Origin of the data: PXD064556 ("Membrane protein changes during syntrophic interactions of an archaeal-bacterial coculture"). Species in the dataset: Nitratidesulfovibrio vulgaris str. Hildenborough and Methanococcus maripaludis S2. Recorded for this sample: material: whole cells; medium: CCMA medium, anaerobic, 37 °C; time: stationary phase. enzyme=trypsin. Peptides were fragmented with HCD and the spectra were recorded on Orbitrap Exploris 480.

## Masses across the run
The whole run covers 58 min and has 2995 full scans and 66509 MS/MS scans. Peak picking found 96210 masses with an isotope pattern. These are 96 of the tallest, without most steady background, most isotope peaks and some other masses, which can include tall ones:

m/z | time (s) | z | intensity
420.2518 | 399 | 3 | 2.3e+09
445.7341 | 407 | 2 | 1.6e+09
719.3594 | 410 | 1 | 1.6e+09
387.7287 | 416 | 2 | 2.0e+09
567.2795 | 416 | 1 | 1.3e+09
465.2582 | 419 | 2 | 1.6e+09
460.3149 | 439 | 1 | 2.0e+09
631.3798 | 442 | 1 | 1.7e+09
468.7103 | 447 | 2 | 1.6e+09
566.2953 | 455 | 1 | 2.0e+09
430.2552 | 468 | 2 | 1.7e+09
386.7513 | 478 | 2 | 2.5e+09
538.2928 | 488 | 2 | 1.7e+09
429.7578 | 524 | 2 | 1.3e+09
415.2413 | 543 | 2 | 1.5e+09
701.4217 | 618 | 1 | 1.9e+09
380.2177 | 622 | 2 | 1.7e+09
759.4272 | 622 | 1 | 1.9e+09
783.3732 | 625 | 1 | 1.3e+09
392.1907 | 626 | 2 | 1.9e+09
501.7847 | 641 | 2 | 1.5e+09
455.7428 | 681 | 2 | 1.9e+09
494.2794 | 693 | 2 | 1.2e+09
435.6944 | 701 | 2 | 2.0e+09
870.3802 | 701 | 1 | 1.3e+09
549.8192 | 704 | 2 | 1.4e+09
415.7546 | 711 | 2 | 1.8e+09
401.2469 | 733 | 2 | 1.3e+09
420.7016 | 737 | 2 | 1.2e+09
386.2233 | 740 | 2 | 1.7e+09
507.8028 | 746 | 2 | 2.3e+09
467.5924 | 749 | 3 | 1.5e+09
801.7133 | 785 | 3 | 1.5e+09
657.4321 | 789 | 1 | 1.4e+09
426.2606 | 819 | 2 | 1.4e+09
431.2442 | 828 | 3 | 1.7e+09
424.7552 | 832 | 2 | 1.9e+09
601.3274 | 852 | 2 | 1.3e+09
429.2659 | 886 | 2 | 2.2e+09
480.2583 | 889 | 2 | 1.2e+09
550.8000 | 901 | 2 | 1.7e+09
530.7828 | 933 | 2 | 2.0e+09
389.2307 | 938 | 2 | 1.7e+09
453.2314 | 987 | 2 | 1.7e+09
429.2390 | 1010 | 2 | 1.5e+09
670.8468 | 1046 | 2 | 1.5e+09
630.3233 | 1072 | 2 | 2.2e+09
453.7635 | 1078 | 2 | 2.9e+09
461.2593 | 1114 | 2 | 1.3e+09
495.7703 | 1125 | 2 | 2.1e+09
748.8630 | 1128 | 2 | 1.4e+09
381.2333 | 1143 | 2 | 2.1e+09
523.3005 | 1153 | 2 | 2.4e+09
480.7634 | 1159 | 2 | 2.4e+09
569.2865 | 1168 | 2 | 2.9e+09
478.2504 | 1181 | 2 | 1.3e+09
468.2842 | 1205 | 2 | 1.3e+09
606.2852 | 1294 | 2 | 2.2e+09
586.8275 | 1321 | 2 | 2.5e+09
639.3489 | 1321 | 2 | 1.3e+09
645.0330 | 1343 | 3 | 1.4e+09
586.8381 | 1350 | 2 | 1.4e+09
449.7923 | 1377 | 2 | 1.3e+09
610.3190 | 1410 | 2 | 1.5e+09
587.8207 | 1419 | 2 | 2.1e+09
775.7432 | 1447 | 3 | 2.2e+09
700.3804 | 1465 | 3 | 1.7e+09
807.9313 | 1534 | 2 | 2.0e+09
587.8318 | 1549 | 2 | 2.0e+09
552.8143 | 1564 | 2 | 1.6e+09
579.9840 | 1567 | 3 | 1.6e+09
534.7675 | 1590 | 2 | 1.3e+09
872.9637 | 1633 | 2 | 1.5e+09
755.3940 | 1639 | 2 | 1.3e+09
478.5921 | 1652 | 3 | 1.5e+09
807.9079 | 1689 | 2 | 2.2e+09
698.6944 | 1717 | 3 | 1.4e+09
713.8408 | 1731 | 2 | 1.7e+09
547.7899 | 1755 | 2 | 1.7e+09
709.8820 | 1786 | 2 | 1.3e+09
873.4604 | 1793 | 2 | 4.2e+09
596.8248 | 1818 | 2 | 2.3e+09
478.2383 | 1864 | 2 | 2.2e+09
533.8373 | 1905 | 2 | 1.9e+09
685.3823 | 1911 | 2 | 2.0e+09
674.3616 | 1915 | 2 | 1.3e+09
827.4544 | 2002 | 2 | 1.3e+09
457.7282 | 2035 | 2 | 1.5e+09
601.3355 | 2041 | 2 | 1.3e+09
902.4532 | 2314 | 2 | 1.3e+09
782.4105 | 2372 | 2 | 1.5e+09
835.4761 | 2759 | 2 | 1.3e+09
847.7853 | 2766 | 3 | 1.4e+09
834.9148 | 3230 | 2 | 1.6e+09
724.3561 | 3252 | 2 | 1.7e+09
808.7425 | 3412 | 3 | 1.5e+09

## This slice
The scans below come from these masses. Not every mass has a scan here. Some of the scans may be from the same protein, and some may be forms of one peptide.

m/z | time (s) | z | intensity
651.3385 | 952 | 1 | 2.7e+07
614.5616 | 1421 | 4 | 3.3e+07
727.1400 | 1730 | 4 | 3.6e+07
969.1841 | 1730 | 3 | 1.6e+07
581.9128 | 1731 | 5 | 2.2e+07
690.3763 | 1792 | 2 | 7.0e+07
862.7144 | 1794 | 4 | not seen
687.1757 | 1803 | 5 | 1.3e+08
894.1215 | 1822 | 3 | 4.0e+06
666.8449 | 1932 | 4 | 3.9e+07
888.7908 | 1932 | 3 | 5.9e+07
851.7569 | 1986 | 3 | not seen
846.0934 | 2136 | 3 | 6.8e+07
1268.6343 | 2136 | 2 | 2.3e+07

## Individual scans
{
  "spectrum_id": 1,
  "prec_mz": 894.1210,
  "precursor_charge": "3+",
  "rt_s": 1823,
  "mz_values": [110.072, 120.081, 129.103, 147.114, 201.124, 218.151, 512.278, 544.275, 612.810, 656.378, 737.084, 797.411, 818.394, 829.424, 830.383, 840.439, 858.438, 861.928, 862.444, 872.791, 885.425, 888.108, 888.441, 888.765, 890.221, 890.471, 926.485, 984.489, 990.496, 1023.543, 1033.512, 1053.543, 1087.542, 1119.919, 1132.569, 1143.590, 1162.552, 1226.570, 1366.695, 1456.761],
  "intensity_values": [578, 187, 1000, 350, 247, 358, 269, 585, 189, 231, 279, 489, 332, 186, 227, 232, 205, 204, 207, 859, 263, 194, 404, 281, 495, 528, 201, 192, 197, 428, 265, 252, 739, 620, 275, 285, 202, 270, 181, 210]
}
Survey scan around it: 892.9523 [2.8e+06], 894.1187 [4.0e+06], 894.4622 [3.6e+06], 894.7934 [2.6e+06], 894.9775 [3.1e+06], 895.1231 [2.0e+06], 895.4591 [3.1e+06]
Proposed peptides:
1) KAGQMVVDITGGEGIHPPNLM[Oxidation]VGGMR - uncertain
2) KAGQMVVDITGGEGIHPPNLMVGGM[Oxidation]R - outside chance
Too few site-determining ions to place the modification firmly.
Protein: Coenzyme F420 hydrogenase subunit alpha (fruA, Q6LXG9, Methanococcus maripaludis), if the peptide is right
Peak identities (top candidate): 872.791 = prec-CH4SO³⁺; 1087.542 = y10; 544.275 = y10²⁺; 110.072 = imm(H); 797.411 = b16²⁺; 1023.543 = y10-CH4SO; 888.441 = prec-NH3³⁺; 512.278 = y10-CH4SO²⁺; 1033.512 = y20²⁺; 1456.761 = b15; 926.485 = y9-CH4SO; 990.496 = y9; 888.108 = prec-H2O³⁺; 612.810 = y11²⁺; 829.424 = b8

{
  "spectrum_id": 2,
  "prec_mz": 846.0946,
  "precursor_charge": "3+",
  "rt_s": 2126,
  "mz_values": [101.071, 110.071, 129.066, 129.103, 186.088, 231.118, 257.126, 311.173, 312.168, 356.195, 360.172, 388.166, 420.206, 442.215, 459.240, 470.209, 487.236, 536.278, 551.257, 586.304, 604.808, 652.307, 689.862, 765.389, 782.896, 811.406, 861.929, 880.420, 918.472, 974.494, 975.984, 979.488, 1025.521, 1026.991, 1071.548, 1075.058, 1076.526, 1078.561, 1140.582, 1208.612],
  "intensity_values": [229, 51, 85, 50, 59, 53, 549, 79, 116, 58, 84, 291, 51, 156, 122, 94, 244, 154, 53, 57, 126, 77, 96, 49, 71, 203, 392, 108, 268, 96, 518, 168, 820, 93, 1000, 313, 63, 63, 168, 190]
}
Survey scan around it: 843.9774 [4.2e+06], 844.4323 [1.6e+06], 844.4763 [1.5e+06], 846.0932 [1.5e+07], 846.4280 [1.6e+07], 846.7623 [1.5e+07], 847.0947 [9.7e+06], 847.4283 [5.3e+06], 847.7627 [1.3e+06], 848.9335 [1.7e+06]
Proposed peptides:
1) AGQMVVDITGGEGIHPPNLMVGGMR - secure
Protein: Coenzyme F420 hydrogenase subunit alpha (fruA, Q6LXG9, Methanococcus maripaludis)
Peak identities: 1071.548 = y10; 1025.521 = y20²⁺; 257.126 = b3; 975.984 = y19²⁺; 861.929 = y17²⁺; 1075.058 = y21²⁺; 388.166 = b4; 918.472 = y18²⁺; 487.236 = b5; 101.071 = a2; 811.406 = y16²⁺; 1208.612 = y11; 1140.582 = y22²⁺; 536.278 = y10²⁺; 604.808 = y11²⁺; 459.240 = a5; 689.862 = y13²⁺; 974.494 = y9; 470.209 = b5-NH3; 129.066 = b2; 360.172 = a4; 782.896 = y15²⁺; 186.088 = internal GQ; 586.304 = b6; 231.118 = internal MV; 110.071 = imm(H); 420.206 = y4

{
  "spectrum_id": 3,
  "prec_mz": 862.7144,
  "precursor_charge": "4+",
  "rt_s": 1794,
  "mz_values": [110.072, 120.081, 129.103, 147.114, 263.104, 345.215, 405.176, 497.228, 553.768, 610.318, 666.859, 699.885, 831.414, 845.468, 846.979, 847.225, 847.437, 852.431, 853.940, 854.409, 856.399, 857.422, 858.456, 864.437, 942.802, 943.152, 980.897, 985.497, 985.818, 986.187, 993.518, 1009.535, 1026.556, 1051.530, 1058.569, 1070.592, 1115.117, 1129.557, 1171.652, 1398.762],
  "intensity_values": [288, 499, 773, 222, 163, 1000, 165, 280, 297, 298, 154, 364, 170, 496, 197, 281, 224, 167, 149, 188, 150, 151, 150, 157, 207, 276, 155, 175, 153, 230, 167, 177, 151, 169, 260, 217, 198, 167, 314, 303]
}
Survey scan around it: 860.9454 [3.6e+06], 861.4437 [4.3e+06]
Proposed peptides:
1) M[Oxidation]HSHPLHHLLIVDDFLKPEEAGTLRVDAIK - favoured
2) M[Oxidation]HSHPLHHLLIVDDFLKPEEAGTLRVEGIK - outside chance
Peak identities (top candidate): 129.103 = y1-H2O; 120.081 = imm(F); 699.885 = y13²⁺; 1171.652 = y21²⁺; 1398.762 = y13; 610.318 = b10²⁺; 553.768 = b9²⁺; 110.072 = imm(H); 497.228 = b8²⁺; 1058.569 = y19²⁺; 147.114 = y1; 1115.117 = y20²⁺; 831.414 = b14²⁺; 666.859 = b11²⁺; 858.456 = prec-NH3⁴⁺; 856.399 = b7

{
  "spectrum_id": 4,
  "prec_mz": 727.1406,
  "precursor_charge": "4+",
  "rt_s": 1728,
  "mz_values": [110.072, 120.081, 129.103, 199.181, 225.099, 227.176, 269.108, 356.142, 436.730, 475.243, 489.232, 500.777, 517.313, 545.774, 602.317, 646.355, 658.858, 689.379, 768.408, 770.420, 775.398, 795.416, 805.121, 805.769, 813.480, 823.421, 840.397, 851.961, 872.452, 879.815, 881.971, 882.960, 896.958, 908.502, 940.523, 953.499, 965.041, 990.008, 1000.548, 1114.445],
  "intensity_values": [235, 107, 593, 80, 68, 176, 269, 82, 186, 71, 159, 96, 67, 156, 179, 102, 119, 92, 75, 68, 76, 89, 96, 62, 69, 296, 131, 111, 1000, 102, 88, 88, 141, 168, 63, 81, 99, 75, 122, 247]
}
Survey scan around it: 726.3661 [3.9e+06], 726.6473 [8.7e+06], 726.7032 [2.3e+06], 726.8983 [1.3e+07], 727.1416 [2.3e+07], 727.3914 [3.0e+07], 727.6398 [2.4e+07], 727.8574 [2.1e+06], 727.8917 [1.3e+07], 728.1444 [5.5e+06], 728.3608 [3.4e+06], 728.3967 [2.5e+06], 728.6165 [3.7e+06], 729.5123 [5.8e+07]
Proposed peptides:
1) MHSHPLHHLLIVDDFLKPEEAGTLR - secure
Protein: Coenzyme F420 hydrogenase subunit alpha (fruA, Q6LXG9, Methanococcus maripaludis)
Peak identities: 872.452 = y8; 823.421 = b14²⁺; 269.108 = b2; 110.072 = imm(H); 436.730 = y8²⁺; 602.317 = b10²⁺; 227.176 = internal LL; 908.502 = y16²⁺; 489.232 = b8²⁺; 545.774 = b9²⁺; 896.958 = b15²⁺; 840.397 = b7; 1000.548 = y9; 658.858 = b11²⁺; 851.961 = y15²⁺; 120.081 = imm(F); 646.355 = y6; 879.815 = y23³⁺; 965.041 = y17²⁺; 500.777 = y9²⁺; 805.121 = y21³⁺; 689.379 = y18³⁺; 795.416 = y14²⁺; 356.142 = b3; 953.499 = b16²⁺; 199.181 = internal LL-CO; 775.398 = y7; 225.099 = internal HS; 517.313 = y5

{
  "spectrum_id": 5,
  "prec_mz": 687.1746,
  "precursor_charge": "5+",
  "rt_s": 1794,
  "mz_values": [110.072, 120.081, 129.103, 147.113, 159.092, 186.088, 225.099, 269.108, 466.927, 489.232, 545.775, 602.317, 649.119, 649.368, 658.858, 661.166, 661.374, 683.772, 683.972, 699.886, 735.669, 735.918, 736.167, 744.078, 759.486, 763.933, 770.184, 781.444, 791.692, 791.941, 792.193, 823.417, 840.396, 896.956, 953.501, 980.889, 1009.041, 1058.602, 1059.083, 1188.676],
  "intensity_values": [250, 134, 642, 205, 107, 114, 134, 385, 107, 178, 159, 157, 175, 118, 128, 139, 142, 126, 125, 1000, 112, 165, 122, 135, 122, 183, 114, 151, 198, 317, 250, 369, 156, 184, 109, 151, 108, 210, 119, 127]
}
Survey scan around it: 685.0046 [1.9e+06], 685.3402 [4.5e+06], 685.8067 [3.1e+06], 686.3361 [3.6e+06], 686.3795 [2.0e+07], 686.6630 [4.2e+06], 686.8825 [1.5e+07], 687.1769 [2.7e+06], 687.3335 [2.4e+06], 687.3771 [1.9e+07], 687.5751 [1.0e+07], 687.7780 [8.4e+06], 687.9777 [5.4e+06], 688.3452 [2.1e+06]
Proposed peptides:
1) MHSHPLHHLLIVDDFLKPEEAGTLRVDAIK - uncertain
2) MHSHPLHHLLIVDDFLKPEEAGTLRVEGIK - uncertain
Another sequence also explains some of the peaks.
Peak identities (top candidate): 699.886 = y13²⁺; 129.103 = y1-H2O; 269.108 = b2; 823.417 = b14²⁺; 110.072 = imm(H); 147.113 = y1; 896.956 = b15²⁺; 763.933 = y14²⁺; 489.232 = b8²⁺; 545.775 = b9²⁺; 602.317 = b10²⁺; 840.396 = b7; 781.444 = y21³⁺; 120.081 = imm(F); 225.099 = internal HS; 658.858 = b11²⁺; 683.772 = prec-NH3⁵⁺; 683.972 = prec-NH3⁵⁺ iso1; 953.501 = b16²⁺; 1009.041 = y18²⁺; 466.927 = y13³⁺

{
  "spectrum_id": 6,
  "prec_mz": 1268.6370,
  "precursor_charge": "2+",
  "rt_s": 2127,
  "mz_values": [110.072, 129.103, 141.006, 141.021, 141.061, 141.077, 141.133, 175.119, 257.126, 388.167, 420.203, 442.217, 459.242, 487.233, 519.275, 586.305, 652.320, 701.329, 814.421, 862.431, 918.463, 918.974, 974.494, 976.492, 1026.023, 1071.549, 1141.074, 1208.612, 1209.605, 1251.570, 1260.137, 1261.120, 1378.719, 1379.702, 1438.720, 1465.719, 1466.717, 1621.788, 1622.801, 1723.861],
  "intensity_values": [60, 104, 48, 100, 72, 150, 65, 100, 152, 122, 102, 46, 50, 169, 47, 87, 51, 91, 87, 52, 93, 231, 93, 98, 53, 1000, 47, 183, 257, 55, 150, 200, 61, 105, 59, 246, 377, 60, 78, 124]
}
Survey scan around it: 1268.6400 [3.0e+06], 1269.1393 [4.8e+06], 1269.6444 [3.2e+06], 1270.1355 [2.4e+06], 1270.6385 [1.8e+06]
The same neutral mass as scan 2, in a different charge state and at about the same time. Shared peaks include that scan's b4, b5, b6, y4, y9, y10, y11 and y18²⁺.
Proposed peptides:
1) AGQMVVDITGGEGIHPPNLMVGGMR - secure
Protein: Coenzyme F420 hydrogenase subunit alpha (fruA, Q6LXG9, Methanococcus maripaludis)
Peak identities: 1071.549 = y10; 1466.717 = b15 iso1; 1209.605 = y11 iso1; 1465.719 = b15; 1208.612 = y11; 487.233 = b5; 257.126 = b3; 1260.137 = prec-NH3²⁺; 388.167 = b4; 420.203 = y4; 175.119 = y1; 918.463 = y18²⁺; 974.494 = y9; 701.329 = b7; 586.305 = b6; 814.421 = b8; 1622.801 = y16 iso1; 1378.719 = y13; 110.072 = imm(H); 1621.788 = y16; 459.242 = a5; 519.275 = y5

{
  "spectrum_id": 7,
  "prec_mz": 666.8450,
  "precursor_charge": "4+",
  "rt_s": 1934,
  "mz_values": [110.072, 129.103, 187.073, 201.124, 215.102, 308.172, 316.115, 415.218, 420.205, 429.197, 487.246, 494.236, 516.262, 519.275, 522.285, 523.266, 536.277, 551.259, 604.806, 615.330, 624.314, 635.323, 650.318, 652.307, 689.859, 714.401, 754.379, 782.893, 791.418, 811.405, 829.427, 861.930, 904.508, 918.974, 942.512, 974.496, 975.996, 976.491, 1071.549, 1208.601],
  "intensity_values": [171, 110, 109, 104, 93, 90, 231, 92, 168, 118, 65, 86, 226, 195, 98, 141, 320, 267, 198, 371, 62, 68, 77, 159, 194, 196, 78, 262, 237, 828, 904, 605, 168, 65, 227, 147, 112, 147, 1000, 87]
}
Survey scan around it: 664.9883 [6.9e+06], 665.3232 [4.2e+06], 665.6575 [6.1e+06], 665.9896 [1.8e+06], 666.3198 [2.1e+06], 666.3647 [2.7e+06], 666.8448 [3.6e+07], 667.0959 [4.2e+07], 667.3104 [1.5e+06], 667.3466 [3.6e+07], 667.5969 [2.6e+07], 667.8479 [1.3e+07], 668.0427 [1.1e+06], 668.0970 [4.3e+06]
Compared with scan 2, this peptide measures about 128.09 Da heavier. Shared peaks include that scan's y10²⁺, y11, y11²⁺, y13²⁺, y15²⁺, y16²⁺, y17²⁺ and y19²⁺. Shifted by that mass: that scan's b4 to 516.262 (b5 here), b5 to 615.330 (b6 here), b6 to 714.401 (b7 here).
Proposed peptides:
1) KAGQMVVDITGGEGIHPPNLMVGGMR - secure
Protein: Coenzyme F420 hydrogenase subunit alpha (fruA, Q6LXG9, Methanococcus maripaludis)
Peak identities: 1071.549 = y10; 829.427 = b8; 811.405 = y16²⁺; 861.930 = y17²⁺; 615.330 = b6; 536.277 = y10²⁺; 782.893 = y15²⁺; 942.512 = b9; 516.262 = b5; 604.806 = y11²⁺; 714.401 = b7; 519.275 = y5; 689.859 = y13²⁺; 110.072 = imm(H); 420.205 = y4; 976.491 = y19²⁺ iso1; 974.496 = y9; 975.996 = y19²⁺; 187.073 = internal GE; 522.285 = b10²⁺; 215.102 = internal VD; 415.218 = b8²⁺; 308.172 = b6²⁺; 1208.601 = y11; 754.379 = y14²⁺; 650.318 = y6

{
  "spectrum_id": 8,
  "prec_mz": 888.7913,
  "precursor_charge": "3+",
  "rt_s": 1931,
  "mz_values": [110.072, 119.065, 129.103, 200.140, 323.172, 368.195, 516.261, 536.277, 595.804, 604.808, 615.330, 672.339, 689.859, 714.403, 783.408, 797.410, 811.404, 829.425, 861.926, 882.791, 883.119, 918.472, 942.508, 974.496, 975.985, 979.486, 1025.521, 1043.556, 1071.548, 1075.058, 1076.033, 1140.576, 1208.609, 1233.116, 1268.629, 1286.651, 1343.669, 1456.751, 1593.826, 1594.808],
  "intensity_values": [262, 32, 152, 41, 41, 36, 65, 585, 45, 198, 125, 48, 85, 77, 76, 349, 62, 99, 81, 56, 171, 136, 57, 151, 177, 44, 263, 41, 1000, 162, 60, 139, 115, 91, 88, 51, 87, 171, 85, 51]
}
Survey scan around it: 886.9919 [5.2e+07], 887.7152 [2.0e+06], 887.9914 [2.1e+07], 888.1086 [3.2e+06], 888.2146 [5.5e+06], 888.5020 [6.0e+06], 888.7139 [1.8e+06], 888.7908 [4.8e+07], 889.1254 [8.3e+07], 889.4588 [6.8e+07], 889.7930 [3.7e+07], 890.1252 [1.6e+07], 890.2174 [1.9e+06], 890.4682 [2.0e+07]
Same neutral mass as scan 7, at another charge and at about the same time. Recurring here: that scan's y10, y10²⁺, y11, y11²⁺, y13²⁺, y16²⁺, y17²⁺ and y19²⁺.
Proposed peptides:
1) KAGQMVVDITGGEGIHPPNLMVGGMR - secure
Protein: Coenzyme F420 hydrogenase subunit alpha (fruA, Q6LXG9, Methanococcus maripaludis)
Peak identities: 1071.548 = y10; 536.277 = y10²⁺; 797.410 = b16²⁺; 1025.521 = y20²⁺; 110.072 = imm(H); 604.808 = y11²⁺; 975.985 = y19²⁺; 883.119 = prec-NH3³⁺; 1456.751 = b15; 1075.058 = y21²⁺; 974.496 = y9; 1140.576 = y22²⁺; 918.472 = y18²⁺; 615.330 = b6; 1208.609 = y11; 829.425 = b8; 1233.116 = y24²⁺; 1268.629 = y25²⁺; 1343.669 = b14; 1593.826 = b16; 689.859 = y13²⁺; 861.926 = y17²⁺; 714.403 = b7; 516.261 = b5; 811.404 = y16²⁺; 942.508 = b9; 882.791 = prec-H2O³⁺; 1286.651 = b13; 672.339 = b14²⁺; 1043.556 = b10; 200.140 = b2; 368.195 = b4-NH3

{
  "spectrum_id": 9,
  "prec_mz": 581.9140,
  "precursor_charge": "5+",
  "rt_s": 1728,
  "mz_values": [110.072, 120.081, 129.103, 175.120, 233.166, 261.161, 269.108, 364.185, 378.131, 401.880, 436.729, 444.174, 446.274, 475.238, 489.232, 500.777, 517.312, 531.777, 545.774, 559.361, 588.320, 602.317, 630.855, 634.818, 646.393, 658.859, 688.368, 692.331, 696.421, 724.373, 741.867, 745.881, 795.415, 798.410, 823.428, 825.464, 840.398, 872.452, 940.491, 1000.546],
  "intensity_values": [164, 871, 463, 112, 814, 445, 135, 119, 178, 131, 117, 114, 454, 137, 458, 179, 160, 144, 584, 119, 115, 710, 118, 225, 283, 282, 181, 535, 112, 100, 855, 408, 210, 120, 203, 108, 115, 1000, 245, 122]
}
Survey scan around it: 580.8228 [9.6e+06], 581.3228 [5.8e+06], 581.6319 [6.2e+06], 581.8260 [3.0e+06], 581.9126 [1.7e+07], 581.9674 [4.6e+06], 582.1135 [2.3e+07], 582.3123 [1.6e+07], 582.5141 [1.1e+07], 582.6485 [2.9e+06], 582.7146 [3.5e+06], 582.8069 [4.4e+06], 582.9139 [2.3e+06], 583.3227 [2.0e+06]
Same neutral mass as scan 4, in a different charge state and at about the same time. The peaks in common include that scan's b11²⁺, b14²⁺, y5, y8, y8²⁺, y9, y9²⁺ and y14²⁺.
Proposed peptides:
1) MHSHPLHHLLIVDDFLKPEEAGTLR - secure
Protein: Coenzyme F420 hydrogenase subunit alpha (fruA, Q6LXG9, Methanococcus maripaludis)
Peak identities: 872.452 = y8; 120.081 = imm(F); 602.317 = b10²⁺; 545.774 = b9²⁺; 489.232 = b8²⁺; 446.274 = y4; 745.881 = y13²⁺; 658.859 = b11²⁺; 795.415 = y14²⁺; 823.428 = b14²⁺; 688.368 = y12²⁺; 500.777 = y9²⁺; 378.131 = internal DDF; 110.072 = imm(H); 517.312 = y5; 269.108 = b2; 401.880 = b10³⁺; 1000.546 = y9; 364.185 = b9³⁺; 630.855 = y11²⁺; 436.729 = y8²⁺; 840.398 = b7; 175.120 = y1
Probably co-isolated: FLVDNDVDEHIASIR (3+), giving 261.161 = b2; 559.361 = y5; 696.421 = y6; 825.464 = y7; 940.491 = y8

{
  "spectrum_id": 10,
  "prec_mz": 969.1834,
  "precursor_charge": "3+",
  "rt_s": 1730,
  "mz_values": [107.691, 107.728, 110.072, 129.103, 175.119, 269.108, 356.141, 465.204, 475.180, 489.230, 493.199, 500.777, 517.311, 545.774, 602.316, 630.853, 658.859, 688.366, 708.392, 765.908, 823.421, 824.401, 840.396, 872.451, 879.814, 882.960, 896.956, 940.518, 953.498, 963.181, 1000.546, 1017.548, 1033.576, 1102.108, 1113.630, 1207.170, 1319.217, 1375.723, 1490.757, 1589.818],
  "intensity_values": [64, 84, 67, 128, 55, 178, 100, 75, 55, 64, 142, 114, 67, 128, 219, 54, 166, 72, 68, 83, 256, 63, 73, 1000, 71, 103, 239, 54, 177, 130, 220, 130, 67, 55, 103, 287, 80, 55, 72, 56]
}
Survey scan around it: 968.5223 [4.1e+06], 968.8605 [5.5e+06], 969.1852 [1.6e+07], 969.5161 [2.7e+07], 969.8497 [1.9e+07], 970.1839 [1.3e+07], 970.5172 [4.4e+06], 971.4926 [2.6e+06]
Same neutral mass as scan 4, at another charge and at about the same time. Shared peaks include scan 4's b14²⁺, b15²⁺, b16²⁺, y5, y8, y9, y9²⁺ and y23³⁺.
Proposed peptides:
1) MHSHPLHHLLIVDDFLKPEEAGTLR - secure
Protein: Coenzyme F420 hydrogenase subunit alpha (fruA, Q6LXG9, Methanococcus maripaludis)
Peak identities: 872.451 = y8; 1207.170 = y21²⁺; 823.421 = b14²⁺; 896.956 = b15²⁺; 1000.546 = y9; 602.316 = b10²⁺; 269.108 = b2; 953.498 = b16²⁺; 658.859 = b11²⁺; 493.199 = b4; 963.181 = prec-H2O³⁺; 1017.548 = b17²⁺; 545.774 = b9²⁺; 500.777 = y9²⁺; 1113.630 = y10; 356.141 = b3; 765.908 = b13²⁺; 1319.217 = y23²⁺; 465.204 = a4; 840.396 = b7; 688.366 = y12²⁺; 1490.757 = y13; 879.814 = y23³⁺; 708.392 = b12²⁺; 517.311 = y5; 1033.576 = y18²⁺; 110.072 = imm(H); 489.230 = b8²⁺; 1589.818 = y14; 1375.723 = y12; 175.119 = y1; 1102.108 = y19²⁺; 630.853 = y11²⁺

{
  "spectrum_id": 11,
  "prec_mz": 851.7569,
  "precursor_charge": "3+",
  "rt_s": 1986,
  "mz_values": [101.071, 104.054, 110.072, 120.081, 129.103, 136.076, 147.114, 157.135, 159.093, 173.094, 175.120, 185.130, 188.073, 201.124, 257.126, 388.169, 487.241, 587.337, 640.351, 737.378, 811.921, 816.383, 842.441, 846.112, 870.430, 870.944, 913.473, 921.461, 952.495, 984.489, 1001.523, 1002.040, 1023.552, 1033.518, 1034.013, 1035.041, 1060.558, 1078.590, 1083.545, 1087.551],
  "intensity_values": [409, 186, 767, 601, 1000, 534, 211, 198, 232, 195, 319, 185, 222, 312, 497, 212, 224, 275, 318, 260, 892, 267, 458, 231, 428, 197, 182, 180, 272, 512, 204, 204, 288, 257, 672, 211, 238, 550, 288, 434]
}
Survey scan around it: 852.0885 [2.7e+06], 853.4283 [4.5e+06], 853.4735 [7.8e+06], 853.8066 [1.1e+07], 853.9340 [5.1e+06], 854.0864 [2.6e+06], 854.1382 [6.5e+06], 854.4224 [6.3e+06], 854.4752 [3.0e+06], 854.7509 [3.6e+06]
Proposed peptides:
1) AGQMVVDITGGEGIHPPNLM[Oxidation]VGGMR at M+1 - outside chance
2) AGQMVVDITGGEGIHPPN[Deamidated]LMVGGM[Oxidation]R - outside chance
3) AGQMVVDITGGEGIHPPNLMVGGM[Oxidation]R at M+1 - outside chance
Protein: Coenzyme F420 hydrogenase subunit alpha (fruA, Q6LXG9, Methanococcus maripaludis), if the peptide is right
Peak identities (top candidate): 110.072 = imm(H); 1034.013 = y20²⁺ iso1; 257.126 = b3; 1087.551 = y10; 101.071 = a2; 175.120 = y1; 1023.552 = y10-CH4SO; 1033.518 = y20²⁺; 487.241 = b5; 388.169 = b4; 1001.523 = y20-CH4SO²⁺; 104.054 = imm(M)

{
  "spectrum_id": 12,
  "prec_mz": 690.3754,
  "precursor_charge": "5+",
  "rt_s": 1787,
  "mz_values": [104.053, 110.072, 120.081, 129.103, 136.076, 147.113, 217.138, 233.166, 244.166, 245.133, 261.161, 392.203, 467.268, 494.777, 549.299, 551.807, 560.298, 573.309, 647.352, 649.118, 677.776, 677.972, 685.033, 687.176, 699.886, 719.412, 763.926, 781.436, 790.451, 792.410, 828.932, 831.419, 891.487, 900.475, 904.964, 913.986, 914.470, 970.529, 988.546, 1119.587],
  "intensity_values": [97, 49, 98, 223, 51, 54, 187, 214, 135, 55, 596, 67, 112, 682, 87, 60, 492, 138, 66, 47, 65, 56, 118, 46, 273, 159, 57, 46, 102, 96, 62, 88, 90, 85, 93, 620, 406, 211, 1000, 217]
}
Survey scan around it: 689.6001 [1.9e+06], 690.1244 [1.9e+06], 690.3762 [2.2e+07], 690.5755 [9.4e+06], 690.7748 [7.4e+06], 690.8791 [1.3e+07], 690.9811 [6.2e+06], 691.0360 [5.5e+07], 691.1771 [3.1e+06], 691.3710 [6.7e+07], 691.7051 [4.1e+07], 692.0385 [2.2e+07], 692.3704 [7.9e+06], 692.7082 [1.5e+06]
Proposed peptides:
1) M[Oxidation]HSHPLHHLLIVDDFLKPEEAGTLRVDAIK - uncertain
2) M[Oxidation]HSHPLHHLLIVDDFLKPEEAGTLRVEGIK - outside chance
Peak identities (top candidate): 699.886 = y13²⁺; 129.103 = y1-H2O; 120.081 = imm(F); 104.053 = imm(M); 904.964 = b15²⁺; 831.419 = b14²⁺; 763.926 = y14²⁺; 147.113 = y1; 110.072 = imm(H); 781.436 = y21³⁺

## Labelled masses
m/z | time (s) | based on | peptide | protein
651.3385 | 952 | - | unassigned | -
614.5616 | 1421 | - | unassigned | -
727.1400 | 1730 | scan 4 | MHSHPLHHLLIVDDFLKPEEAGTLR | fruA
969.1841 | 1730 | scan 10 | MHSHPLHHLLIVDDFLKPEEAGTLR | fruA
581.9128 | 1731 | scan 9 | MHSHPLHHLLIVDDFLKPEEAGTLR | fruA
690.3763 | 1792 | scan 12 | M[Oxidation]HSHPLHHLLIVDDFLKPEEAGTLRVDAIK (only a guess) | -
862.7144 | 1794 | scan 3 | M[Oxidation]HSHPLHHLLIVDDFLKPEEAGTLRVDAIK (uncertain) | -
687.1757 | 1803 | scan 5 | MHSHPLHHLLIVDDFLKPEEAGTLRVDAIK (only a guess) | -
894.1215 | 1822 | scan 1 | KAGQMVVDITGGEGIHPPNLM[Oxidation]VGGMR (only a guess) | fruA, if the peptide is right
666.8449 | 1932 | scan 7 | KAGQMVVDITGGEGIHPPNLMVGGMR | fruA
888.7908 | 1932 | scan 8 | KAGQMVVDITGGEGIHPPNLMVGGMR | fruA
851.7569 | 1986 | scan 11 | AGQMVVDITGGEGIHPPNLM[Oxidation]VGGMR at M+1 (only a guess) | fruA, if the peptide is right
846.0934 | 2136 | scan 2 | AGQMVVDITGGEGIHPPNLMVGGMR | fruA
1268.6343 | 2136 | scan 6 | AGQMVVDITGGEGIHPPNLMVGGMR | fruA

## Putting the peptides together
- Scans 2, 4, 6, 7, 8, 9 and 10: 3 peptides of Coenzyme F420 hydrogenase subunit alpha (fruA, Q6LXG9, Methanococcus maripaludis). These scans cover residues 103-127 and 139-164 of its 414 residues. Scans 1 and 11 may belong here too.